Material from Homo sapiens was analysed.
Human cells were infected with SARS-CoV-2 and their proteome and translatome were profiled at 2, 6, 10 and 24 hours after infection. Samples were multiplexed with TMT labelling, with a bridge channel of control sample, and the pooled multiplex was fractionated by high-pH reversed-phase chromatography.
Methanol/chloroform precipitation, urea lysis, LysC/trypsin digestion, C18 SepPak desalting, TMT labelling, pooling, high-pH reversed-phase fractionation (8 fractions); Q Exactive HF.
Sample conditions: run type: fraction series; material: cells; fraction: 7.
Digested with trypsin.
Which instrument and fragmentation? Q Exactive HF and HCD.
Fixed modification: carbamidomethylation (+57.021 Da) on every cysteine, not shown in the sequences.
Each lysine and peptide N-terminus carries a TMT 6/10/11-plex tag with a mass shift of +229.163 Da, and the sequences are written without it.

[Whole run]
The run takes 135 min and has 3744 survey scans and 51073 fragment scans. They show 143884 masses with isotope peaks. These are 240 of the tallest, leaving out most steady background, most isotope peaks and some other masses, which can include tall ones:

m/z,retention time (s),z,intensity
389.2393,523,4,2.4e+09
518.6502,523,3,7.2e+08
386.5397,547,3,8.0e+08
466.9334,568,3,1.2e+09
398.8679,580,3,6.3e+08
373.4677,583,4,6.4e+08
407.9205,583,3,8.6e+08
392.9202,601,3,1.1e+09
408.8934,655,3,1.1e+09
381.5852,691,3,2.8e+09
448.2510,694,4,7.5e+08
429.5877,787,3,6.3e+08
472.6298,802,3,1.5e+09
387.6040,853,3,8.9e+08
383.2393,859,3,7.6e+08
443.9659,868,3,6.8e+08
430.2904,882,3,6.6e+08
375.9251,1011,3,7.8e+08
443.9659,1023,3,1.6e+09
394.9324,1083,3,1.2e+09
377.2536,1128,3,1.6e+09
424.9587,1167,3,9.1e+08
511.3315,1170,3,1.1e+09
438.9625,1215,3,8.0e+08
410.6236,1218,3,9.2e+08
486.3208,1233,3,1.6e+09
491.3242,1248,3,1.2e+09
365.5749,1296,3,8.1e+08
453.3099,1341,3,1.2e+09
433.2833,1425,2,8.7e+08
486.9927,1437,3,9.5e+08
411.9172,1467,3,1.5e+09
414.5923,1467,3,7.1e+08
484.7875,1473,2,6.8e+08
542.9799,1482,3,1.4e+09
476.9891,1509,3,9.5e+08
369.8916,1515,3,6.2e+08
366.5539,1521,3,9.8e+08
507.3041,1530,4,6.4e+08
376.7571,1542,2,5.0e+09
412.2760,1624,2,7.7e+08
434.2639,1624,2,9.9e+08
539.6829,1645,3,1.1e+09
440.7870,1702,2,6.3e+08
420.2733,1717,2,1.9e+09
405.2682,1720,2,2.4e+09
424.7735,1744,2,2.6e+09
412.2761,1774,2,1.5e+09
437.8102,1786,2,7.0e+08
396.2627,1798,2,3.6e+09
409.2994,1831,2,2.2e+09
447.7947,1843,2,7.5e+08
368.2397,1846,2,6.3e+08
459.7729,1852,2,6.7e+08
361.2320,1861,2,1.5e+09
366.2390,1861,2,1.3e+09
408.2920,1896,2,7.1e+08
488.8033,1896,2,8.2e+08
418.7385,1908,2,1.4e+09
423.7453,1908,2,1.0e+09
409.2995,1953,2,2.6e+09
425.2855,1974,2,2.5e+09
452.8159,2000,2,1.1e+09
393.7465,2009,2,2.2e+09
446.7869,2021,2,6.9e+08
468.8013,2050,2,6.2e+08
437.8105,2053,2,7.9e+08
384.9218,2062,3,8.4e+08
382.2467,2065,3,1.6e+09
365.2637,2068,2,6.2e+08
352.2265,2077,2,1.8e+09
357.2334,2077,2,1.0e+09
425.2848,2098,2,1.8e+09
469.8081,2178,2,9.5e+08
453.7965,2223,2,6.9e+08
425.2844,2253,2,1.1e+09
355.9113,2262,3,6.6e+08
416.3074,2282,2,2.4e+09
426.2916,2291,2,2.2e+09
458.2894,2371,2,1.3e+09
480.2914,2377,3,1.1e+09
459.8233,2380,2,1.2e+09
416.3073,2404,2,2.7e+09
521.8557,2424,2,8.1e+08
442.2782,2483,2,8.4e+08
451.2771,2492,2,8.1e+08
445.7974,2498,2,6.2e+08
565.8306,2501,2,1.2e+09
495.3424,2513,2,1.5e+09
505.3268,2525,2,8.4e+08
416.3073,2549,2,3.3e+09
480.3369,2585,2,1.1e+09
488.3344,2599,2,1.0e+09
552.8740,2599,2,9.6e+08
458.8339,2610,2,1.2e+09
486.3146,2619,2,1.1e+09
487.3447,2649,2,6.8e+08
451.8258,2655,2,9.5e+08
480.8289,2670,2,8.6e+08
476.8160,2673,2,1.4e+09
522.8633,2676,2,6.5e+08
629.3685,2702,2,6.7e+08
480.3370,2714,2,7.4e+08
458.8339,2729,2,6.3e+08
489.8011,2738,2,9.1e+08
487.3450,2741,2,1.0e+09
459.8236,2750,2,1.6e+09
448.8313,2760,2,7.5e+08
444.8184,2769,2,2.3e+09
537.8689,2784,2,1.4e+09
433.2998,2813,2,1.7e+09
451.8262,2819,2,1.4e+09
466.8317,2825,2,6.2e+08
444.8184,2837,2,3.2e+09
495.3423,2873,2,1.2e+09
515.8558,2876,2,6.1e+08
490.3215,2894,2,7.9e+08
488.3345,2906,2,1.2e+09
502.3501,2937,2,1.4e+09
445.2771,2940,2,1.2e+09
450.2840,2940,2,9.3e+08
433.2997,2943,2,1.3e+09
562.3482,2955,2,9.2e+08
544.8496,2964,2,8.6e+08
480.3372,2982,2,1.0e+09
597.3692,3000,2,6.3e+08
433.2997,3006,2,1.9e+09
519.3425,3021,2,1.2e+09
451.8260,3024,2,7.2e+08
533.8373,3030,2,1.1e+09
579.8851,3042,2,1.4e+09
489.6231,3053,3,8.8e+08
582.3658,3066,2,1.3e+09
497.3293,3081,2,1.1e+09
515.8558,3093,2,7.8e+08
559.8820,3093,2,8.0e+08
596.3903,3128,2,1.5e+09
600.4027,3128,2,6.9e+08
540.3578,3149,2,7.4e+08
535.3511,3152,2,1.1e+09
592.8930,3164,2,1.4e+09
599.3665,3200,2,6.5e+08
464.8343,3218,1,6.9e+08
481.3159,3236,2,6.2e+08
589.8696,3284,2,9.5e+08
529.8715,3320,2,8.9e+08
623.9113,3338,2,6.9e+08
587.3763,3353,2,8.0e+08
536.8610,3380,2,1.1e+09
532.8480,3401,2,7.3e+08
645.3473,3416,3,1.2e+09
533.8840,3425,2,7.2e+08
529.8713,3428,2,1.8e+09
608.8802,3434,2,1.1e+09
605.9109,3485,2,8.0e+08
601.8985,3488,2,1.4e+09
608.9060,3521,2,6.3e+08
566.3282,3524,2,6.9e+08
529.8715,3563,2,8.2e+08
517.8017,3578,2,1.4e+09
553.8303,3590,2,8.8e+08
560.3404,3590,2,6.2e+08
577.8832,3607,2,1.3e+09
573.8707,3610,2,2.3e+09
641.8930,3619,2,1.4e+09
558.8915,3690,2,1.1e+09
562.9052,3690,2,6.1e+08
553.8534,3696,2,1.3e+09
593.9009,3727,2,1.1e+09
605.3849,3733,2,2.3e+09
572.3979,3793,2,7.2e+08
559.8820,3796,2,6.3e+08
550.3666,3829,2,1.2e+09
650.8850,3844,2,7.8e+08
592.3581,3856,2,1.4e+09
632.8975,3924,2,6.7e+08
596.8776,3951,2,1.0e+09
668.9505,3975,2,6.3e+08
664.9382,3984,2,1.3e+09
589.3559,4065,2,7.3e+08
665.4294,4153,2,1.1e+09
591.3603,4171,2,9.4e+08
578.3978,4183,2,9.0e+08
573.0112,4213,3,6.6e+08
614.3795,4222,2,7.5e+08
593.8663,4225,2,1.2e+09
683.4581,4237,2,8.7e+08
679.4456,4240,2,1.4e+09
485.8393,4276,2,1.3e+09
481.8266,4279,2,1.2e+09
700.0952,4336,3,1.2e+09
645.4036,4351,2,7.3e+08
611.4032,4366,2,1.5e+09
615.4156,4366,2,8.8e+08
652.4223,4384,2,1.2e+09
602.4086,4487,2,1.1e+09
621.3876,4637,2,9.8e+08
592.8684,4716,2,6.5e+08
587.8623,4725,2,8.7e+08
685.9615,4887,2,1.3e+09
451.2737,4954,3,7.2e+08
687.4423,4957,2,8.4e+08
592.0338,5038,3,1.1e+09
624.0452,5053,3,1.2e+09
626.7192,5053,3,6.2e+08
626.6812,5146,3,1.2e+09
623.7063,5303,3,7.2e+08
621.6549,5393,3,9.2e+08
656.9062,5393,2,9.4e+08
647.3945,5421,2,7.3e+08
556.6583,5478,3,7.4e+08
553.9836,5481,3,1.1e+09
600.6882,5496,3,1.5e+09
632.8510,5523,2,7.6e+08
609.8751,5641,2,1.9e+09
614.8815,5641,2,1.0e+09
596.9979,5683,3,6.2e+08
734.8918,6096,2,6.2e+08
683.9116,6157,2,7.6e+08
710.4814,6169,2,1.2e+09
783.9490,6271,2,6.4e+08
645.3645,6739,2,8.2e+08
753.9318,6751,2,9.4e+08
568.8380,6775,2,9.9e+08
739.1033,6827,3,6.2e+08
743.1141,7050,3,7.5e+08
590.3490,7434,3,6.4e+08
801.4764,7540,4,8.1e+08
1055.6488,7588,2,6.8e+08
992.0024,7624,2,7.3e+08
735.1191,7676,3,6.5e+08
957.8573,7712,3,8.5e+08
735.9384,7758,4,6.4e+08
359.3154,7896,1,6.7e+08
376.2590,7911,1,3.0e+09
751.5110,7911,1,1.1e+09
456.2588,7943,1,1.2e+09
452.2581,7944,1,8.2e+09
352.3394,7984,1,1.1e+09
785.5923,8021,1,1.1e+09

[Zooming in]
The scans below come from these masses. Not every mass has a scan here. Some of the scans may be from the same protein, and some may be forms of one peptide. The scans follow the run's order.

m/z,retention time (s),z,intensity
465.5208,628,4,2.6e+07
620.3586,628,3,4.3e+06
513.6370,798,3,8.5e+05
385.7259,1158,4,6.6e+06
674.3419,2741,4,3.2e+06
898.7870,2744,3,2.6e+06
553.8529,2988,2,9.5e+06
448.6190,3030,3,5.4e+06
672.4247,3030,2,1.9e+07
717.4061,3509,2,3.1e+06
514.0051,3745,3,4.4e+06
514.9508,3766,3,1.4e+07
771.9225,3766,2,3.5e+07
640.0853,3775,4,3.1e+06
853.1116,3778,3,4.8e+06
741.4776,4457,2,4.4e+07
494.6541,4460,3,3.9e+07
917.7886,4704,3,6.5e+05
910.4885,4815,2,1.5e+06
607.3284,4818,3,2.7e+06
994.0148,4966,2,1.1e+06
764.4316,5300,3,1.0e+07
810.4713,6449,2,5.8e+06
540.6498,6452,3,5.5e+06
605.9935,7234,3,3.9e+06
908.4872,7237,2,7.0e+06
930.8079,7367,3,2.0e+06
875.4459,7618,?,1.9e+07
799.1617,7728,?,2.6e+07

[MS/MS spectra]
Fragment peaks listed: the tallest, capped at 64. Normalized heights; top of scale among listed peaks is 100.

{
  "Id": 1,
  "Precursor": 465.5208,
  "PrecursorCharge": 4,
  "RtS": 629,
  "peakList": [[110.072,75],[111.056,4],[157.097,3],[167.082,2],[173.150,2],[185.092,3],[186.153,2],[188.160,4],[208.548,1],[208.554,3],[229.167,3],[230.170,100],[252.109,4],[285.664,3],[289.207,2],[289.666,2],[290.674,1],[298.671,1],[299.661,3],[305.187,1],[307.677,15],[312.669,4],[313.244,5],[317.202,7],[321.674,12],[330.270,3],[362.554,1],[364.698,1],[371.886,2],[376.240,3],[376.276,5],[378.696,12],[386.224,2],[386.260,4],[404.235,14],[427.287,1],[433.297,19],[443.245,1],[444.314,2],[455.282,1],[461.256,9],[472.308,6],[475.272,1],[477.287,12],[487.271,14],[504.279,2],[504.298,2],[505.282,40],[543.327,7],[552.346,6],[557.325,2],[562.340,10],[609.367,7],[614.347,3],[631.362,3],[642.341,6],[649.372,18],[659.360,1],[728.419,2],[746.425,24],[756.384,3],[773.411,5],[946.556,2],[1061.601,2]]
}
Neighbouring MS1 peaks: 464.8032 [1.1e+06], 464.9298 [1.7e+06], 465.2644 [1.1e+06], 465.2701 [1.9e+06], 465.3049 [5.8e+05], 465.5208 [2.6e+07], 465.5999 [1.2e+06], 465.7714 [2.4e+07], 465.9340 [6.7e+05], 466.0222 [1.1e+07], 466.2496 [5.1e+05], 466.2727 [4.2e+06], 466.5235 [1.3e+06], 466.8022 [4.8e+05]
Putative peptide: SSTHNKPSEGK
Confidence: firm
Marked peaks:
- imm. H, 110.07
- internal PS-CO, 157.10
- internal PS-H2O, 167.08
- internal PS, 185.09
- tag ion, 230.17
- internal HN, 252.11
- a1, 289.21
- b4-H2O++, 312.67
- b1, 317.20
- b4++, 321.67
- b6+++, 371.89
- a2, 376.24
- y1, 376.28
- b5++, 378.70
- b2-H2O, 386.22
- b2, 404.24
- y2, 433.30
- internal NK-CO, 444.31
- internal NK, 472.31
- a3, 477.29
- b3-H2O, 487.27
- b3, 505.28
- y6++, 552.35
- b6++, 557.33
- y3, 562.34
- y7++, 609.37
- a4, 614.35
- y4-H2O, 631.36
- b4, 642.34
- y4, 649.37
- y9++, 728.42
- y5, 746.43
- b5, 756.38

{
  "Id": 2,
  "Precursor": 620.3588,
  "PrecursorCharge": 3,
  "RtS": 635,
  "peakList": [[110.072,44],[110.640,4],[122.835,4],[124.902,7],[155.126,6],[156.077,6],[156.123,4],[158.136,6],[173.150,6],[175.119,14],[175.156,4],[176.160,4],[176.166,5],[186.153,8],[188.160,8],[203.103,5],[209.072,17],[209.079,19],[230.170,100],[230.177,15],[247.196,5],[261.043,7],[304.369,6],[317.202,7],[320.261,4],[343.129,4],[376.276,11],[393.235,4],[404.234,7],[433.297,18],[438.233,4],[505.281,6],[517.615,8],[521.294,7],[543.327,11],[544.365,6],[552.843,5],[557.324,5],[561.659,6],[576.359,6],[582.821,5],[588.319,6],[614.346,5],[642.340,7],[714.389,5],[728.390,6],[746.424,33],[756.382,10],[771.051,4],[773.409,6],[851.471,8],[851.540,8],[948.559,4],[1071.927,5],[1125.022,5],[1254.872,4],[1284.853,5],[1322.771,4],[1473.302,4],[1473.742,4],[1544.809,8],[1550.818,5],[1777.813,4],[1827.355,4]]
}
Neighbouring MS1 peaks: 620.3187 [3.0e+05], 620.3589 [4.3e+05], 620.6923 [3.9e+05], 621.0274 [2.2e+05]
Same neutral mass as scan 1, in a different charge state and at about the same time. Shared peaks include scan 1's b2, b3, b4, b5, b6++, y1, y2 and y5.
Putative peptide: SSTHNKPSEGK
Confidence: firm
Marked peaks:
- imm. H, 110.07
- tag ion, 230.17
- b1, 317.20
- y1, 376.28
- b2, 404.23
- y2, 433.30
- b3, 505.28
- b6++, 557.32
- a4, 614.35
- b4, 642.34
- a5, 728.39
- y5, 746.42
- b5, 756.38

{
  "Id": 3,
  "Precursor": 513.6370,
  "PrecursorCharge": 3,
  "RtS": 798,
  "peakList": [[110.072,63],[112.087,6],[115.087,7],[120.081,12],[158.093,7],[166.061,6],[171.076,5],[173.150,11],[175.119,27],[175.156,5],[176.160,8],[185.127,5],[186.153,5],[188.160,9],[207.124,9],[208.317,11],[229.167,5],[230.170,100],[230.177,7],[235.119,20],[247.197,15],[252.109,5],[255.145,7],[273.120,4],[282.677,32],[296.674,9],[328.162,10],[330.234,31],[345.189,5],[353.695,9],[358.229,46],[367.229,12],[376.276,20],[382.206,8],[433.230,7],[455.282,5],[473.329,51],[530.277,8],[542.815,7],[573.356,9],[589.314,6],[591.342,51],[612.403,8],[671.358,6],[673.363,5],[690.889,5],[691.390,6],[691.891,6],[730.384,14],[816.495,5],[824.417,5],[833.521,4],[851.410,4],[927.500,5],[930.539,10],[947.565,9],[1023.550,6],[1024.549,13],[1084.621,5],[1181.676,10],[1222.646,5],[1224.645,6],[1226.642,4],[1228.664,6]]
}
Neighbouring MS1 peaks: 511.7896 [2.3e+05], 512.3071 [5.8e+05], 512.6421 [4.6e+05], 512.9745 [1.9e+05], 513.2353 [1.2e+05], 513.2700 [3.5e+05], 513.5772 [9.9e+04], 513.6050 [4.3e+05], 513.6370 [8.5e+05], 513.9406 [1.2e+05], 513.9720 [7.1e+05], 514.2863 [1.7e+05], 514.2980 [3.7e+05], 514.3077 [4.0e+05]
Putative peptide: QPHNGFRPK
Confidence: firm
Marked peaks:
- imm. H, 110.07
- imm. R-NH3, 112.09
- imm. F, 120.08
- internal PH-CO, 207.12
- tag ion, 230.17
- internal PH, 235.12
- internal HN, 252.11
- b3++, 296.67
- a1, 330.23
- b4++, 353.70
- b1, 358.23
- y1, 376.28
- b5++, 382.21
- b2, 455.28
- y2, 473.33
- y7++, 542.82
- y8++, 591.34
- y3-NH3, 612.40
- y5-NH3, 816.50
- y5, 833.52
- y6-NH3, 930.54
- y6, 947.57
- y7, 1084.62
- y8, 1181.68

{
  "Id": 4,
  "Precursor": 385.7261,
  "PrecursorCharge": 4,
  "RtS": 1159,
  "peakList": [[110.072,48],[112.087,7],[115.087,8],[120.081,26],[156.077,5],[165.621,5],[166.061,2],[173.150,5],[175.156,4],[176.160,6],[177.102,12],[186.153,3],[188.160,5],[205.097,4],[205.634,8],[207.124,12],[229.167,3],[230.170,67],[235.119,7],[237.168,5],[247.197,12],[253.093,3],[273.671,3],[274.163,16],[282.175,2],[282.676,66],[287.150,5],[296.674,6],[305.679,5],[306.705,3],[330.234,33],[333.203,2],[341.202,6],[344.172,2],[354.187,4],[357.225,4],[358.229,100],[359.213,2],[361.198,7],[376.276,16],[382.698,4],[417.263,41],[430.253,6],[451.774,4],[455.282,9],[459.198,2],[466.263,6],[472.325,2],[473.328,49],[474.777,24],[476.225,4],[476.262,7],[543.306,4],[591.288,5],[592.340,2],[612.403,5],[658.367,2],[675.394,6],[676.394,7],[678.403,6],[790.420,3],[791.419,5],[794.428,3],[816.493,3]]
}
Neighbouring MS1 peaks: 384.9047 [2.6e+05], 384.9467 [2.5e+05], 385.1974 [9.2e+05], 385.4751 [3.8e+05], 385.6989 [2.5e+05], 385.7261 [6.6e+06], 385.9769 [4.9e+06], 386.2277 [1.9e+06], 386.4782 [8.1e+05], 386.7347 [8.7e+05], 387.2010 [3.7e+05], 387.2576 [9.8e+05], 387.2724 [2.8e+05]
Compared with scan 3, the neutral mass is about 0.99 Da heavier. Recurring here: scan 3's b1, b2, b3++, y1 and y2. Shifted by that mass, divided by the ion's charge: scan 3's b4++ to 354.19, b5++ to 382.70, y7++ to 543.31.
Putative peptide: QPHN[Deamidated]GFRPK
Confidence: firm
Marked peaks:
- imm. H, 110.07
- imm. R-NH3, 112.09
- imm. F, 120.08
- internal GF-CO, 177.10
- internal GF, 205.10
- internal PH-CO, 207.12
- tag ion, 230.17
- internal PH, 235.12
- y2++, 237.17
- internal HN[Deamidated], 253.09
- b3++, 296.67
- y3-NH3++, 306.71
- a1, 330.23
- b4++, 354.19
- b1, 358.23
- internal GFR, 361.20
- y1, 376.28
- b5++, 382.70
- y5++, 417.26
- b2, 455.28
- y6-NH3++, 466.26
- y2, 473.33
- y6++, 474.78
- internal N[Deamidated]GFR, 476.23
- y7++, 543.31
- b3, 592.34
- y3-NH3, 612.40
- y5-NH3, 816.49

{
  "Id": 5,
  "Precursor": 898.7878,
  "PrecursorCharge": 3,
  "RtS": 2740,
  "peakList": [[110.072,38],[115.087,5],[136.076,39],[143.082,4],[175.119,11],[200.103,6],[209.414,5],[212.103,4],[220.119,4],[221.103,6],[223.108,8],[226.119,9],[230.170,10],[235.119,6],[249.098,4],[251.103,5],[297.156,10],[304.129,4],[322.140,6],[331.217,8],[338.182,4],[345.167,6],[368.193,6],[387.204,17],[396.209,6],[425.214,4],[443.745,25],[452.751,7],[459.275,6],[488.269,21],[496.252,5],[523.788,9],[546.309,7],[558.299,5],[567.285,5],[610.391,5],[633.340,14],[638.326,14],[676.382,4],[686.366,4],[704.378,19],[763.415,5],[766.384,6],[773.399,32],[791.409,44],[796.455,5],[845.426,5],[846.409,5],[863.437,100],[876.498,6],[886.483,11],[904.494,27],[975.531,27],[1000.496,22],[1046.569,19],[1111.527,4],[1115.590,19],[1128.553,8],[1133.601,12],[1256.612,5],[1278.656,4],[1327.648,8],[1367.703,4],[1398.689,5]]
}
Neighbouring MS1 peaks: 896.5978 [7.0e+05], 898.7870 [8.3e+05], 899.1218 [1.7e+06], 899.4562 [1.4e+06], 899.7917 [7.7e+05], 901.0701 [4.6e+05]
Putative peptide: TQSSASLAASYAAQQHPQAAASYR
Confidence: firm
Marked peaks:
- imm. H, 110.07
- internal AA-CO, 115.09
- imm. Y, 136.08
- internal AA, 143.08
- y1, 175.12
- internal AQ, 200.10
- internal SY-CO, 223.11
- internal PQ, 226.12
- tag ion, 230.17
- internal HP, 235.12
- internal SY, 251.10
- internal PQA, 297.16
- internal ASY-H2O, 304.13
- internal ASY, 322.14
- b1, 331.22
- y2, 338.18
- internal PQAA, 368.19
- y3, 425.21
- b2, 459.28
- y4, 496.25
- b3, 546.31
- y5, 567.29
- b4, 633.34
- y6, 638.33
- a5, 676.38
- b5-H2O, 686.37
- b5, 704.38
- a6, 763.42
- y7, 766.38
- b6-H2O, 773.40
- b6, 791.41
- y8-H2O, 845.43
- y8-NH3, 846.41
- y8, 863.44
- a7, 876.50
- b7-H2O, 886.48
- b7, 904.49
- b8, 975.53
- y9, 1000.50
- b9, 1046.57
- y10-NH3, 1111.53
- b10-H2O, 1115.59
- y10, 1128.55
- b10, 1133.60
- y11, 1256.61
- b11-H2O, 1278.66
- y12, 1327.65
- b12, 1367.70
- y13, 1398.69

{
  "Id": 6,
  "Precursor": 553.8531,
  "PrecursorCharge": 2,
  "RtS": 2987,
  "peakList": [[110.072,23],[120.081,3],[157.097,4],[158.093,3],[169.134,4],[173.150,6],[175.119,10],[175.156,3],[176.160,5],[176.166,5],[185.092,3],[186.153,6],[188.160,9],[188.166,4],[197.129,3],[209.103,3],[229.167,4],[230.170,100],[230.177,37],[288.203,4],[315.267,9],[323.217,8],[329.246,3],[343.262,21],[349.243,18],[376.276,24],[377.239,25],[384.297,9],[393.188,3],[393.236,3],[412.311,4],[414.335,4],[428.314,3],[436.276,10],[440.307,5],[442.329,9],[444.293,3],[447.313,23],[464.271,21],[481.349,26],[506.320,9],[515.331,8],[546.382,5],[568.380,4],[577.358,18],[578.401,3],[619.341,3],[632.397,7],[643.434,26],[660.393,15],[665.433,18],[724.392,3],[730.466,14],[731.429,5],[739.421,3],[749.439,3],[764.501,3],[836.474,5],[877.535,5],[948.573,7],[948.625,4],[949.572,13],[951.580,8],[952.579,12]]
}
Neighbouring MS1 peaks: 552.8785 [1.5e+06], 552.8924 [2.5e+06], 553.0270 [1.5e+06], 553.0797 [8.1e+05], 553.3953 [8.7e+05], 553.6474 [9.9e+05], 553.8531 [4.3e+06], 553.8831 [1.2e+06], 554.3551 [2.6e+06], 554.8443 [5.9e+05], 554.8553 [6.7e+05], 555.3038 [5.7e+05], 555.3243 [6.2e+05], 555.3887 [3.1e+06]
Putative peptide: not identified

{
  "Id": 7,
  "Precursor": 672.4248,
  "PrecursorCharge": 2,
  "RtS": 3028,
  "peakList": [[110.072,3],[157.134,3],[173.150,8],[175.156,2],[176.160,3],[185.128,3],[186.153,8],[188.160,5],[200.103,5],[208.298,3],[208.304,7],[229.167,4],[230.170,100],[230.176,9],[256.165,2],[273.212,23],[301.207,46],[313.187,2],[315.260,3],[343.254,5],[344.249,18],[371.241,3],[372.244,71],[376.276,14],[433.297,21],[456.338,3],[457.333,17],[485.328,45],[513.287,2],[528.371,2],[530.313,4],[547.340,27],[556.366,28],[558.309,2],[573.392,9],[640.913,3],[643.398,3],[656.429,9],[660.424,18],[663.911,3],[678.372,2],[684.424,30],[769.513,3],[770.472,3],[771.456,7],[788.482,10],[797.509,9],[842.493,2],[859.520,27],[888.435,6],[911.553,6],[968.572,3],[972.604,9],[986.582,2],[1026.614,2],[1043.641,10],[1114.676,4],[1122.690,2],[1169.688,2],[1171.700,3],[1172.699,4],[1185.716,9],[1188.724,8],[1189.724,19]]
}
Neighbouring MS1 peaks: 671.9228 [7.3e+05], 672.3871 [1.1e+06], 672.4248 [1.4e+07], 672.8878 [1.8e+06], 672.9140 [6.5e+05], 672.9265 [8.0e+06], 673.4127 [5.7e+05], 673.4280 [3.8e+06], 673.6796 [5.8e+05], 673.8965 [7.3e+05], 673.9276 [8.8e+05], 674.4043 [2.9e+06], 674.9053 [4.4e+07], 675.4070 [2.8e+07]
Putative peptide: AAIAQLNGK
Confidence: firm
Marked peaks:
- internal AI-CO, 157.13
- internal AI, 185.13
- internal AQ, 200.10
- tag ion, 230.17
- internal AIA, 256.17
- a1, 273.21
- b1, 301.21
- internal IAQ, 313.19
- a2, 344.25
- b2, 372.24
- y1, 376.28
- y2, 433.30
- a3, 457.33
- b3, 485.33
- a4, 528.37
- y3-NH3, 530.31
- y3, 547.34
- b4, 556.37
- y4-NH3, 643.40
- a5, 656.43
- y4, 660.42
- parent-NH3++, 663.91
- b5, 684.42
- a6, 769.51
- y5-NH3, 771.46
- y5, 788.48
- b6, 797.51
- y6-NH3, 842.49
- y6, 859.52
- b7, 911.55
- b8, 968.57
- y7, 972.60
- y8-NH3, 1026.61
- y8, 1043.64

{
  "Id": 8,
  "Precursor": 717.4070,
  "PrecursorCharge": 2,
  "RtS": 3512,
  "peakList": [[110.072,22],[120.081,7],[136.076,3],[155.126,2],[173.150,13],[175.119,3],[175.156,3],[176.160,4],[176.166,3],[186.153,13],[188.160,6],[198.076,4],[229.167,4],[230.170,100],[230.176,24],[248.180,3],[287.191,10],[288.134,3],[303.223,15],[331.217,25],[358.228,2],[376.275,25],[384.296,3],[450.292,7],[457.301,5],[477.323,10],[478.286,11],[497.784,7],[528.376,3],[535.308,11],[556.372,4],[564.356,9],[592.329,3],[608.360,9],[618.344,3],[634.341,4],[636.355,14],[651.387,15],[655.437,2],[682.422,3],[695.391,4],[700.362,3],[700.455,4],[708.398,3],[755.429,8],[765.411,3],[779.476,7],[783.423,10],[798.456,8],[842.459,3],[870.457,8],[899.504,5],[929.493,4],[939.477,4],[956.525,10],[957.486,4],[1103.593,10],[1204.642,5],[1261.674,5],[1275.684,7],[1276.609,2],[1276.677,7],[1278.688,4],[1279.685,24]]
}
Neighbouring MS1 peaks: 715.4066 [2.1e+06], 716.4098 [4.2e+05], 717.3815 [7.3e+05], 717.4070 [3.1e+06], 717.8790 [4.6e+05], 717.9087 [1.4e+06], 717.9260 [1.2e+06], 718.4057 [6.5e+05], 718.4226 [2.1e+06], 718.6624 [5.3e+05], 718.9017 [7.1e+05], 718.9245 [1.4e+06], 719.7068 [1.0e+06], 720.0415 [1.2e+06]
Putative peptide: TFGTFSSTK
Confidence: firm
Marked peaks:
- imm. F, 120.08
- tag ion, 230.17
- a1, 303.22
- b1, 331.22
- y1, 376.28
- a2, 450.29
- y2, 477.32
- b2, 478.29
- b3, 535.31
- y3, 564.36
- a4, 608.36
- b4-H2O, 618.34
- b4, 636.36
- y4, 651.39
- parent-H2O++, 708.40
- a5, 755.43
- b5-H2O, 765.41
- b5, 783.42
- y5, 798.46
- a6, 842.46
- b6, 870.46
- y6, 899.50
- a7, 929.49
- b7-H2O, 939.48
- y7, 956.53
- b7, 957.49
- y8, 1103.59

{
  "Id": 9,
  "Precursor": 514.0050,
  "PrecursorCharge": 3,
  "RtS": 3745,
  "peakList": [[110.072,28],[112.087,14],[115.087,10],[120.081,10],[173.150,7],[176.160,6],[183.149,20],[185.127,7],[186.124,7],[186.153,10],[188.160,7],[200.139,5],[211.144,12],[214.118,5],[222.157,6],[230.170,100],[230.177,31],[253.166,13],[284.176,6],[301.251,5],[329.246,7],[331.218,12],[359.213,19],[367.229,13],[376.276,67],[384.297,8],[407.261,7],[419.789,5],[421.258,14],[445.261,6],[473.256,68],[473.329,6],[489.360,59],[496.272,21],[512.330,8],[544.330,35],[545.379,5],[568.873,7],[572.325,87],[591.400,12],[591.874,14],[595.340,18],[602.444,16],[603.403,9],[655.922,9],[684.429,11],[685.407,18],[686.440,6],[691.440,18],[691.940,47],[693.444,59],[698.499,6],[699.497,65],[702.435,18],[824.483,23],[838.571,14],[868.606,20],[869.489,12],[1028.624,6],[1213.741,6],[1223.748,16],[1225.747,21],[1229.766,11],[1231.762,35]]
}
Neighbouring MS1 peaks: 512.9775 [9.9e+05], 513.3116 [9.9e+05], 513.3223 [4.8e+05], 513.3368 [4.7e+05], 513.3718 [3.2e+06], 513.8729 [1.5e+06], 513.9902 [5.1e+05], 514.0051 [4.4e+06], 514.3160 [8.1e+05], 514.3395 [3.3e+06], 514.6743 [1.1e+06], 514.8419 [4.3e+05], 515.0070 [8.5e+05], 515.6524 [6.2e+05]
Putative peptide: ENVIRPILK
Confidence: firm
Marked peaks:
- imm. R-NH3, 112.09
- internal PI-CO, 183.15
- internal NV-CO, 186.12
- internal PI, 211.14
- internal NV, 214.12
- tag ion, 230.17
- a1, 331.22
- b1, 359.21
- y1, 376.28
- y5-NH3++, 419.79
- b5++, 421.26
- a2, 445.26
- b2, 473.26
- y2, 489.36
- a3, 544.33
- b3, 572.33
- y8++, 591.40
- y3, 602.44
- b4, 685.41
- y4, 699.50
- b5-NH3, 824.48
- y5-NH3, 838.57

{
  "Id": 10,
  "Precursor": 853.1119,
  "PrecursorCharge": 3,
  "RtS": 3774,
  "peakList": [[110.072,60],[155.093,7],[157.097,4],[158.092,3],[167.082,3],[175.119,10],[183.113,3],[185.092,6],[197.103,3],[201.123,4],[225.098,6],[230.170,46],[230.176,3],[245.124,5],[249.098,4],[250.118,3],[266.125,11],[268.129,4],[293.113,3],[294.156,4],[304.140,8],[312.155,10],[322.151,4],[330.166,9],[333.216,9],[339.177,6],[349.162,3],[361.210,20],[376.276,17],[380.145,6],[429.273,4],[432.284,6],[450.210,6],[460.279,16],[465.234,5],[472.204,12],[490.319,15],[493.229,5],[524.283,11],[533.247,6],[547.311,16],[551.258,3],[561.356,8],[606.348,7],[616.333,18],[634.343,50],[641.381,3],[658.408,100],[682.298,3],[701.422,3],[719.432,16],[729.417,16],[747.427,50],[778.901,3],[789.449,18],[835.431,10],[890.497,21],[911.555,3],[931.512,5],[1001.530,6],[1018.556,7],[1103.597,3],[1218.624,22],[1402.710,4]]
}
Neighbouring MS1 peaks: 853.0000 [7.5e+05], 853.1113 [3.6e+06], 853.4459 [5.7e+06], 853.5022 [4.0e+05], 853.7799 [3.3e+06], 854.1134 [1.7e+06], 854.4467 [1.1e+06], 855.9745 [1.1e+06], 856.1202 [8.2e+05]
Putative peptide: MVSSLPSTADPSHQTMPANK
Confidence: firm
Marked peaks:
- imm. H, 110.07
- internal PS-CO, 157.10
- internal PS-H2O, 167.08
- internal SL-H2O, 183.11
- internal PS, 185.09
- internal SH-CO, 197.10
- internal SL, 201.12
- internal SH, 225.10
- tag ion, 230.17
- internal HQ, 266.13
- internal PSH-H2O, 304.14
- internal PSH, 322.15
- a1, 333.22
- b1, 361.21
- y1, 376.28
- a2, 432.28
- internal PSHQ, 450.21
- b2, 460.28
- internal PSTAD, 472.20
- y2, 490.32
- b3, 547.31
- internal PSHQT, 551.26
- y3, 561.36
- a4, 606.35
- b4-H2O, 616.33
- b4, 634.34
- y4-NH3, 641.38
- y4, 658.41
- internal PSHQTM, 682.30
- a5, 719.43
- b5-H2O, 729.42
- b5, 747.43
- y5, 789.45
- y6, 890.50
- b7, 931.51
- y7-NH3, 1001.53
- y7, 1018.56
- b9, 1103.60
- b10, 1218.62
- b12, 1402.71

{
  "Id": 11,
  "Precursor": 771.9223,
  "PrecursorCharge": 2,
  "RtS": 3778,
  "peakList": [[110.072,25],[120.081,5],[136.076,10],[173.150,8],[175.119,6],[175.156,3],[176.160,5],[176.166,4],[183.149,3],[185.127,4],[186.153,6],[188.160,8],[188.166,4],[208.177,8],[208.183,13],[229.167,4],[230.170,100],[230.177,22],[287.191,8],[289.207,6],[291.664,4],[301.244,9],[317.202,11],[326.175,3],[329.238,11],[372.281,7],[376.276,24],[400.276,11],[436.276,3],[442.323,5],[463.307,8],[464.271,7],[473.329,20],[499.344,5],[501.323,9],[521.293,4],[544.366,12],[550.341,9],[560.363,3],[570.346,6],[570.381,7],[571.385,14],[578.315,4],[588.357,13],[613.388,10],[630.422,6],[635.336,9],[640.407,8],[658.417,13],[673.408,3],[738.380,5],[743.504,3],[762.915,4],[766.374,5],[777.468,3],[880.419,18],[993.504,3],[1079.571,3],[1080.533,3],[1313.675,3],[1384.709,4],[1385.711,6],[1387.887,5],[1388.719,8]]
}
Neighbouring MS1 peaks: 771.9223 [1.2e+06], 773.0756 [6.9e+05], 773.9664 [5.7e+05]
Putative peptide: SFGGGMNLSSK
Confidence: firm
Marked peaks:
- imm. F, 120.08
- tag ion, 230.17
- a1, 289.21
- b1, 317.20
- y1, 376.28
- a2, 436.28
- y2, 463.31
- b2, 464.27
- b3, 521.29
- y3, 550.34
- b4, 578.32
- b5, 635.34
- a6, 738.38
- parent-H2O++, 762.92
- b6, 766.37
- y5, 777.47
- b7, 880.42
- b8, 993.50
- y9, 1079.57
- b9, 1080.53

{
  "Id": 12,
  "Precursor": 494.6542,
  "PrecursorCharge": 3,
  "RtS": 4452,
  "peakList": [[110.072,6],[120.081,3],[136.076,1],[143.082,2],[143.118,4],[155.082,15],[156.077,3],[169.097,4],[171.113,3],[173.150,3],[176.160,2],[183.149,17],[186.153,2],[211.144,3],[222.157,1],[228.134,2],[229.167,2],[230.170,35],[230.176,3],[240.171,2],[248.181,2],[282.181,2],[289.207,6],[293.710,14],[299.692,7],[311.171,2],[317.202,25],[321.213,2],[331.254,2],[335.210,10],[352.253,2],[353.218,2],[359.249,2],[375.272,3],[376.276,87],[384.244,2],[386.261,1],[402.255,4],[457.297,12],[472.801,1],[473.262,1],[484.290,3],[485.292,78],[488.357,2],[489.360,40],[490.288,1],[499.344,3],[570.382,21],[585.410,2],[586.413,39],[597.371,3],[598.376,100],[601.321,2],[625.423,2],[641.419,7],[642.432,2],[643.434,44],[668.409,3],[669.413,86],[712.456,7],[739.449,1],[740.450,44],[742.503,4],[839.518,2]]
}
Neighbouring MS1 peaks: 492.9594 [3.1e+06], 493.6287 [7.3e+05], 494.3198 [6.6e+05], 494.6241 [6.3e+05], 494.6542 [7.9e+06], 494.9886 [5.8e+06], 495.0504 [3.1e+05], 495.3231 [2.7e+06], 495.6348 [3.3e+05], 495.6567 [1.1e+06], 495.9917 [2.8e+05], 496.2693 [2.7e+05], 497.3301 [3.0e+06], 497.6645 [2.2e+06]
Putative peptide: SPAIAAVGPIK
Confidence: firm
Marked peaks:
- internal AA, 143.08
- internal AV-CO, 143.12
- internal GP, 155.08
- internal PA, 169.10
- internal AV, 171.11
- internal PI-CO, 183.15
- internal PI, 211.14
- internal AVG, 228.13
- tag ion, 230.17
- internal PAI, 282.18
- a1, 289.21
- y3++, 293.71
- b1, 317.20
- internal PAIA, 353.22
- y1-NH3, 359.25
- y1, 376.28
- a2, 386.26
- a3, 457.30
- b3, 485.29
- y2, 489.36
- a4, 570.38
- y3, 586.41
- b4, 598.38
- y4-H2O, 625.42
- a5, 641.42
- y4, 643.43
- b5, 669.41
- a6, 712.46
- b6, 740.45
- y5, 742.50
- b7, 839.52

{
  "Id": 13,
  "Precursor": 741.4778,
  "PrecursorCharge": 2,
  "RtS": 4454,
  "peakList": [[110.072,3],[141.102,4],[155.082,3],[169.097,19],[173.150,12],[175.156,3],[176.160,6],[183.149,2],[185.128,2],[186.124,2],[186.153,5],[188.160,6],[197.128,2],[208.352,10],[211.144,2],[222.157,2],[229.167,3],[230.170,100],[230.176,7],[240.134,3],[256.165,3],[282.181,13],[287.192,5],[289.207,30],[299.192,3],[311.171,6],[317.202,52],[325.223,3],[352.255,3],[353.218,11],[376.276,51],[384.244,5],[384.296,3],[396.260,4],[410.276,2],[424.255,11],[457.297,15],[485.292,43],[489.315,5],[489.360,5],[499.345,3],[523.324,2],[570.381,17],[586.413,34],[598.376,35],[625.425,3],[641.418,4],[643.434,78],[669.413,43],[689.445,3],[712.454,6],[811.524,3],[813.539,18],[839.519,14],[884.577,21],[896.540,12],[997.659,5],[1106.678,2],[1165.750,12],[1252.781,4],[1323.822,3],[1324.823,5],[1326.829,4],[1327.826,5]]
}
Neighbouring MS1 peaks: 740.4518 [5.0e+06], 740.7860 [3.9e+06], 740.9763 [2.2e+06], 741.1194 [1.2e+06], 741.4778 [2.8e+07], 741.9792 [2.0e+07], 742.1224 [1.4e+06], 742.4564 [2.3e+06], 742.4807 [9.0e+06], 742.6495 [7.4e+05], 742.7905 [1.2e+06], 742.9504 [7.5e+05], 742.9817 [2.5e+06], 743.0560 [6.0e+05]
The same neutral mass as scan 12, at another charge and at about the same time. Recurring here: that scan's b3, b4, b5, b7, y1, y2, y3 and y4.
Putative peptide: SPAIAAVGPIK
Confidence: firm
Marked peaks:
- internal PA-CO, 141.10
- internal GP, 155.08
- internal PA, 169.10
- internal PI-CO, 183.15
- internal AI, 185.13
- internal PI, 211.14
- tag ion, 230.17
- internal AIA, 256.17
- internal PAI, 282.18
- a1, 289.21
- b1, 317.20
- internal PAIA, 353.22
- y1, 376.28
- internal PAIAA, 424.26
- a3, 457.30
- b3, 485.29
- y2, 489.36
- internal PAIAAV, 523.32
- a4, 570.38
- y3, 586.41
- b4, 598.38
- y4-H2O, 625.43
- a5, 641.42
- y4, 643.43
- b5, 669.41
- a7, 811.52
- y6, 813.54
- b7, 839.52
- y7, 884.58
- b8, 896.54
- y8, 997.66
- b10, 1106.68
- y10, 1165.75

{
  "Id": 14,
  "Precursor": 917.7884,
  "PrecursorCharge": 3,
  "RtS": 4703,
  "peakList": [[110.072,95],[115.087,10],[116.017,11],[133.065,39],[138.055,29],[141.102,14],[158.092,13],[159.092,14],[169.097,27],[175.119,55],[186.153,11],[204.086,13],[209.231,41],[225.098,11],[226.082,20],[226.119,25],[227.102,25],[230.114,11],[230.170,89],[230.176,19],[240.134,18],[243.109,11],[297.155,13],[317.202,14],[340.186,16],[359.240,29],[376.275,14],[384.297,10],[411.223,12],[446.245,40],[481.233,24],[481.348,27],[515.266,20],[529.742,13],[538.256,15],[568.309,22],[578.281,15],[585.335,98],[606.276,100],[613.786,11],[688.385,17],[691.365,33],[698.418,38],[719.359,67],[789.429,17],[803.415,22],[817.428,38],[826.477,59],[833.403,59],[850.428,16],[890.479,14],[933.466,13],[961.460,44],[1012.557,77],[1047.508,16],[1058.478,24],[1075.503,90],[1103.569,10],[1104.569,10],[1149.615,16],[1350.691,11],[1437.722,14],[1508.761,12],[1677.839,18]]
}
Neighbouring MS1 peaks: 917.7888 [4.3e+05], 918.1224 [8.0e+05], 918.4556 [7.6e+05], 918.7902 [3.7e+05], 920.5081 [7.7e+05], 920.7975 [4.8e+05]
Putative peptide: SECINQNPAASSNHWQIPELAR
Confidence: firm
Marked peaks:
- imm. H, 110.07
- internal PA-CO, 141.10
- y1-NH3, 158.09
- imm. W, 159.09
- internal PA, 169.10
- y1, 175.12
- internal PE, 227.10
- internal AAS, 230.11
- tag ion, 230.17
- internal PAA, 240.13
- internal NQ, 243.11
- b1, 317.20
- internal IPE, 340.19
- y3, 359.24
- internal PELA, 411.22
- b2, 446.25
- y5-NH3, 568.31
- a3, 578.28
- y5, 585.34
- b3, 606.28
- a4, 691.37
- y6, 698.42
- b4, 719.36
- y7, 826.48
- b5, 833.40
- a6, 933.47
- b6, 961.46
- y8, 1012.56
- a7, 1047.51
- b7-NH3, 1058.48
- b7, 1075.50
- y9, 1149.62
- y11, 1350.69
- y12, 1437.72
- y13, 1508.76

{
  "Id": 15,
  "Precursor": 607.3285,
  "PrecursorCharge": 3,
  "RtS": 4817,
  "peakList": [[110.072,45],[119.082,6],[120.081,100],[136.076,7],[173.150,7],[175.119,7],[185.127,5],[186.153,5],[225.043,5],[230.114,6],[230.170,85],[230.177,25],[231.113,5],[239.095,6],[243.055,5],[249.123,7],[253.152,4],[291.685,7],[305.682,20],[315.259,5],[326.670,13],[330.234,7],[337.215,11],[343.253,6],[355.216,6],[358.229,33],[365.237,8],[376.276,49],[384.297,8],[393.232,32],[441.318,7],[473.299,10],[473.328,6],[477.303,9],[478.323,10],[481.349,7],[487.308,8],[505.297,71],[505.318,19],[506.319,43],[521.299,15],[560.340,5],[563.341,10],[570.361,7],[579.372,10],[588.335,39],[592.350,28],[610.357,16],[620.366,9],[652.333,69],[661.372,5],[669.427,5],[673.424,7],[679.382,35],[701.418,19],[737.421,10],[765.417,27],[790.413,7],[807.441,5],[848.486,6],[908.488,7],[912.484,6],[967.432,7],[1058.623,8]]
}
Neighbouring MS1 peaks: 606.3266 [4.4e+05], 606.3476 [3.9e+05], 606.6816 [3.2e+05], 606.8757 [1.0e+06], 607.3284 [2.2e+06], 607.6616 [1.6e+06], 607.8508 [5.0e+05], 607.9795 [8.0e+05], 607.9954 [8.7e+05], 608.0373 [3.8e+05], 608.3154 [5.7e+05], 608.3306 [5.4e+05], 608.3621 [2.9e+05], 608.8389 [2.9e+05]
Putative peptide: QFM[Oxidation]IFTQSSEK
Confidence: firm
Marked peaks:
- imm. F, 120.08
- internal TQ, 230.11
- tag ion, 230.17
- internal FT-H2O, 231.11
- internal FT, 249.12
- a1, 330.23
- b1, 358.23
- y1, 376.28
- a2, 477.30
- y2-H2O, 487.31
- b2, 505.30
- y2, 505.32
- b3-CH4SO, 588.34
- y3, 592.35
- b3, 652.33
- y4-H2O, 661.37
- y4, 679.38
- b4-CH4SO, 701.42
- a4, 737.42
- b4, 765.42
- y5-NH3, 790.41
- y5, 807.44
- b5-CH4SO, 848.49
- y6, 908.49
- b5, 912.48

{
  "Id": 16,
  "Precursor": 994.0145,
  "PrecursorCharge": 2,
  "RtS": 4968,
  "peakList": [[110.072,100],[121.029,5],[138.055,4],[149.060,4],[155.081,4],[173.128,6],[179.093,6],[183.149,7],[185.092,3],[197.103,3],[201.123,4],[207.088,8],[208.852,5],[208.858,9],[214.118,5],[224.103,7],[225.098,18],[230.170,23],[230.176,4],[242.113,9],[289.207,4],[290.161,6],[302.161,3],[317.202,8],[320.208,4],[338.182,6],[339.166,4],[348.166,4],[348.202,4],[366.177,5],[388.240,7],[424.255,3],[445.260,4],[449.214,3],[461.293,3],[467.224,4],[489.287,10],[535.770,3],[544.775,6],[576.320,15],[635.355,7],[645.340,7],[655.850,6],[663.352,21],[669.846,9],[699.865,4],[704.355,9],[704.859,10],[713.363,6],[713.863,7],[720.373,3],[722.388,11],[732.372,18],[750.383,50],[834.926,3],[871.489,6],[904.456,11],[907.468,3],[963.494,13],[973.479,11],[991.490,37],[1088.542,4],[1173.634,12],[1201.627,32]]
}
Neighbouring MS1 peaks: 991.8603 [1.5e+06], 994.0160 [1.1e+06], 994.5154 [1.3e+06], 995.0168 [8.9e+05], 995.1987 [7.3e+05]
Putative peptide: SATSSSPGSPLHSLETSL
Confidence: good
Other candidates: SATSSSPGSPIHSLETSL (speculative)
Marked peaks (first sequence):
- imm. H, 110.07
- internal PG, 155.08
- internal SP, 185.09
- internal HS-CO, 197.10
- y2-H2O, 201.12
- internal HS-H2O, 207.09
- internal SPG-H2O, 224.10
- internal HS, 225.10
- tag ion, 230.17
- internal SPG, 242.11
- a1, 289.21
- b1, 317.20
- internal LHS, 338.18
- internal PGSP, 339.17
- internal PLH, 348.20
- b2, 388.24
- a3, 461.29
- internal HSLE, 467.22
- b3, 489.29
- b4, 576.32
- a5, 635.36
- b5-H2O, 645.34
- b5, 663.35
- b12++, 669.85
- b13-H2O++, 704.36
- b13-H2O++ iso1, 704.86
- b13++, 713.36
- b13++ iso1, 713.86
- a6, 722.39
- b6-H2O, 732.37
- b6, 750.38
- b8, 904.46
- a9, 963.49
- b9-H2O, 973.48
- b9, 991.49
- b10, 1088.54
- a11, 1173.63
- b11, 1201.63

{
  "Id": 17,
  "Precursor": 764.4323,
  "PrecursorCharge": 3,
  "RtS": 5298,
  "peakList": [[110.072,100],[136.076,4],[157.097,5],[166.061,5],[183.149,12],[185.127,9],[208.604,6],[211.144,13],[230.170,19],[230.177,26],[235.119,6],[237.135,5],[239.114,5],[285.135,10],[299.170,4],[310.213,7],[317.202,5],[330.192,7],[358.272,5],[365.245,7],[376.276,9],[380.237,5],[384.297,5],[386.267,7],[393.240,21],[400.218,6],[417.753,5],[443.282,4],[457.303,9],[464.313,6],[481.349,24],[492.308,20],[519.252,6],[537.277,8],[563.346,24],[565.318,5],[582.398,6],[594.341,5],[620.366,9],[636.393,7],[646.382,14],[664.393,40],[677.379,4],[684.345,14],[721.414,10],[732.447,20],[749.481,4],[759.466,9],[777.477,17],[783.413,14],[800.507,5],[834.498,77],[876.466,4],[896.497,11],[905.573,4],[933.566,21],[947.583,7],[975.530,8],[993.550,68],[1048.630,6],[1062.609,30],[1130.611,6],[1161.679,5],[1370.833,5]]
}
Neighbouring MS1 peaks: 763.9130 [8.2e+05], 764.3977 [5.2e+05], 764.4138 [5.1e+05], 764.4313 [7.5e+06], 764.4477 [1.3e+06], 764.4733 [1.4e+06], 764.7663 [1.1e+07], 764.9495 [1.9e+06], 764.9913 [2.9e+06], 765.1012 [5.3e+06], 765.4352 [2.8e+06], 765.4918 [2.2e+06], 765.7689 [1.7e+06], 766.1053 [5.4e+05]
Putative peptide: no peptide assigned

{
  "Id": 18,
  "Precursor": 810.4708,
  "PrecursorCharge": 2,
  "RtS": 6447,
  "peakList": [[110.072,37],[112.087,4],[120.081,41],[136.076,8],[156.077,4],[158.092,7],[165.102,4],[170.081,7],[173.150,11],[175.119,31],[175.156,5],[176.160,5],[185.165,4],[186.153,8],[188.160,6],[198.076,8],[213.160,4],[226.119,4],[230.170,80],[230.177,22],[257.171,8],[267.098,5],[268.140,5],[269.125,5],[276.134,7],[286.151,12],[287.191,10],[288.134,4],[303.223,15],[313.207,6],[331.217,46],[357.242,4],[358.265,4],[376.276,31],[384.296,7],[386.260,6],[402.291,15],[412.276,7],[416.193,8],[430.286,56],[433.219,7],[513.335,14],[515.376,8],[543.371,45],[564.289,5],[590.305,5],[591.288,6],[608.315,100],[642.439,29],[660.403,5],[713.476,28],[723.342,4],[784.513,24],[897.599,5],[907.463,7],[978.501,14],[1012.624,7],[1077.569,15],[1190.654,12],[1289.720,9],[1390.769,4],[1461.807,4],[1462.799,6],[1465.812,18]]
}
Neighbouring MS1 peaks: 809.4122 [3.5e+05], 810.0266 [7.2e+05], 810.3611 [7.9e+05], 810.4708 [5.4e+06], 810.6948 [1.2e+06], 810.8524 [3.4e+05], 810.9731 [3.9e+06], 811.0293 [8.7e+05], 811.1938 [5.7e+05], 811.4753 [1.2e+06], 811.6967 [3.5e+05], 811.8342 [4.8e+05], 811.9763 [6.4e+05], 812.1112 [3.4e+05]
Putative peptide: TVIVAALDGTFQR
Confidence: firm
Marked peaks:
- imm. R-NH3, 112.09
- imm. F, 120.08
- y1-NH3, 158.09
- y1, 175.12
- internal VI-CO, 185.17
- internal VI, 213.16
- tag ion, 230.17
- internal FQ, 276.13
- y2-NH3, 286.15
- a1, 303.22
- b1, 331.22
- a2, 402.29
- b2-H2O, 412.28
- b2, 430.29
- y3-NH3, 433.22
- a3, 515.38
- b3, 543.37
- y5-H2O, 590.31
- y5-NH3, 591.29
- y5, 608.32
- b4, 642.44
- b5, 713.48
- y6, 723.34
- b6, 784.51
- b7, 897.60
- y8, 907.46
- y9, 978.50
- b8, 1012.62
- y10, 1077.57
- y11, 1190.65
- y12, 1289.72

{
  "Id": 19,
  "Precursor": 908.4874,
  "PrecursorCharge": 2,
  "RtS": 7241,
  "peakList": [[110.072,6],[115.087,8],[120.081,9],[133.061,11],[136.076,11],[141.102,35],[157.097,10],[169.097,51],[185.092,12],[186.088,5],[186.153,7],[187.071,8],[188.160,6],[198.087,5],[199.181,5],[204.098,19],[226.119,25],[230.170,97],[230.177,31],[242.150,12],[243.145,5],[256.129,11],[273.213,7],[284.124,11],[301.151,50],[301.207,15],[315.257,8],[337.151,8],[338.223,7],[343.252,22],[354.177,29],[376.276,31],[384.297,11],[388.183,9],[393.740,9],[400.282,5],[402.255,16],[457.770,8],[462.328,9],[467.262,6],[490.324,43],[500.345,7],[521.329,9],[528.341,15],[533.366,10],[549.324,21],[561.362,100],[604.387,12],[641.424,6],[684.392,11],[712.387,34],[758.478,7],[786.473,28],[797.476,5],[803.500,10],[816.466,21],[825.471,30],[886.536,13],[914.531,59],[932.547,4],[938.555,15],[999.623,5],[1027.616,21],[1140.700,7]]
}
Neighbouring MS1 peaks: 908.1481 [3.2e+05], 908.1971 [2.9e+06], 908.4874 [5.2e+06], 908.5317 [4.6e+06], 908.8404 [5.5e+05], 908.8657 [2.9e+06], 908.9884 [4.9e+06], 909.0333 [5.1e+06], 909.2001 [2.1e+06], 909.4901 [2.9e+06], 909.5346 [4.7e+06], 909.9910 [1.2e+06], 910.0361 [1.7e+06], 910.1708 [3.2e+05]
Putative peptide: LFAPQQILQCSPAN
Confidence: firm
Marked peaks:
- imm. F, 120.08
- y1, 133.06
- y2-H2O, 186.09
- y2-NH3, 187.07
- y2, 204.10
- tag ion, 230.17
- internal SPA, 256.13
- y3-NH3, 284.12
- y3, 301.15
- a1, 315.26
- b1, 343.25
- internal PQQ, 354.18
- y4, 388.18
- a2, 462.33
- internal PQQI, 467.26
- b2, 490.32
- a3, 533.37
- b3, 561.36
- a5, 758.48
- b5, 786.47
- a6, 886.54
- b6, 914.53
- a7, 999.62
- b7, 1027.62
- b8, 1140.70

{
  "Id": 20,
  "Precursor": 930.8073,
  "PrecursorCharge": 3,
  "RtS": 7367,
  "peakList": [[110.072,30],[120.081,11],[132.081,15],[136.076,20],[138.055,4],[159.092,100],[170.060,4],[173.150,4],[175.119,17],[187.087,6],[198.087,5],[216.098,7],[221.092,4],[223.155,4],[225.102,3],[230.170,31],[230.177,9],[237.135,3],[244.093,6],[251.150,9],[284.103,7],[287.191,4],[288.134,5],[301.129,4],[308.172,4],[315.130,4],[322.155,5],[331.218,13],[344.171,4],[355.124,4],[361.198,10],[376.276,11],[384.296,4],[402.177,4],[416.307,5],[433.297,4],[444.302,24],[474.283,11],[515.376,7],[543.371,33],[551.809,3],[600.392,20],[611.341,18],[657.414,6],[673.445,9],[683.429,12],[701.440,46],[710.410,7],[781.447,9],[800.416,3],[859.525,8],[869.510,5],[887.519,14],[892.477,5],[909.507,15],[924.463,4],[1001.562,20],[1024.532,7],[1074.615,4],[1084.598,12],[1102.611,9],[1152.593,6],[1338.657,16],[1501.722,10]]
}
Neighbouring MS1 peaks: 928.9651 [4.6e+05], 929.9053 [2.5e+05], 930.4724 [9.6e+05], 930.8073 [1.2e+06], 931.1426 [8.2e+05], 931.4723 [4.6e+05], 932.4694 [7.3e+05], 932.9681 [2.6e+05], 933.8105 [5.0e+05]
Putative peptide: no reliable match

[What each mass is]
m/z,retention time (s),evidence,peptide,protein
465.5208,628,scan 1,SSTHNKPSEGK,SPATS2L
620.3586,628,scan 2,SSTHNKPSEGK,SPATS2L
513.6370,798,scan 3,QPHNGFRPK,SPATS2L
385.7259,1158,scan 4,QPHN[Deamidated]GFRPK,SPATS2L
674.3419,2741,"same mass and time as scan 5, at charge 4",TQSSASLAASYAAQQHPQAAASYR,RBM14
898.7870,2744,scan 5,TQSSASLAASYAAQQHPQAAASYR,RBM14
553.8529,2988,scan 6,unknown,-
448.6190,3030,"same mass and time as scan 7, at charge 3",AAIAQLNGK,RBM14
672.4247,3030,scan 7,AAIAQLNGK,RBM14
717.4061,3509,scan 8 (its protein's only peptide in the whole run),TFGTFSSTK,SEMA3B (rests on one peptide)
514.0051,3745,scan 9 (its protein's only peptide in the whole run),ENVIRPILK,CLPB (rests on one peptide)
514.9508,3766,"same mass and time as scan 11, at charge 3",SFGGGMNLSSK,PMPCB
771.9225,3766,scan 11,SFGGGMNLSSK,PMPCB
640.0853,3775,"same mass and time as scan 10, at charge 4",MVSSLPSTADPSHQTMPANK,SPATS2L
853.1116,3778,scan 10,MVSSLPSTADPSHQTMPANK,SPATS2L
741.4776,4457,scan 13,SPAIAAVGPIK,PMPCB
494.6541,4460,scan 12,SPAIAAVGPIK,PMPCB
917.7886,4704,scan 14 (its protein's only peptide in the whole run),SECINQNPAASSNHWQIPELAR,TTK (rests on one peptide)
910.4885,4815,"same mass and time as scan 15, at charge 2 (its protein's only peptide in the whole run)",QFM[Oxidation]IFTQSSEK,DCUN1D1 (rests on one peptide)
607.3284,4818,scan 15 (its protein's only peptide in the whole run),QFM[Oxidation]IFTQSSEK,DCUN1D1 (rests on one peptide)
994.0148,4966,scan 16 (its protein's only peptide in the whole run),SATSSSPGSPLHSLETSL,ATP2B1 (or a close relative) (rests on one peptide)
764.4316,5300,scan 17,unknown,-
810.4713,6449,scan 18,TVIVAALDGTFQR,TK1
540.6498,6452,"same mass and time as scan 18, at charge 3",TVIVAALDGTFQR,TK1
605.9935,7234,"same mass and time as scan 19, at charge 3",LFAPQQILQCSPAN,TK1
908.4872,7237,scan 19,LFAPQQILQCSPAN,TK1
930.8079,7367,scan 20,unknown,-
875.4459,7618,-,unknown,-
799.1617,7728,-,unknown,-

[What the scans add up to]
- Scans 1, 2, 3, 4 and 10: 3 peptides of SPATS2-like protein (SPATS2L, Q9NUQ6). These scans cover residues 391-401, 407-426 and 474-482 of its 558 residues.
- Scans 5 and 7: 2 peptides of RNA-binding protein 14 (RBM14, Q96PK6). These scans cover residues 127-135 and 518-541 of its 669 residues.
- Scans 11, 12 and 13: 2 peptides of Mitochondrial-processing peptidase subunit beta (PMPCB, O75439). These scans cover residues 326-336 and 462-472 of its 489 residues.
- Scans 18 and 19: 2 peptides of Thymidine kinase, cytosolic (TK1, P04183). These scans cover residues 118-130 and 221-234 of its 234 residues.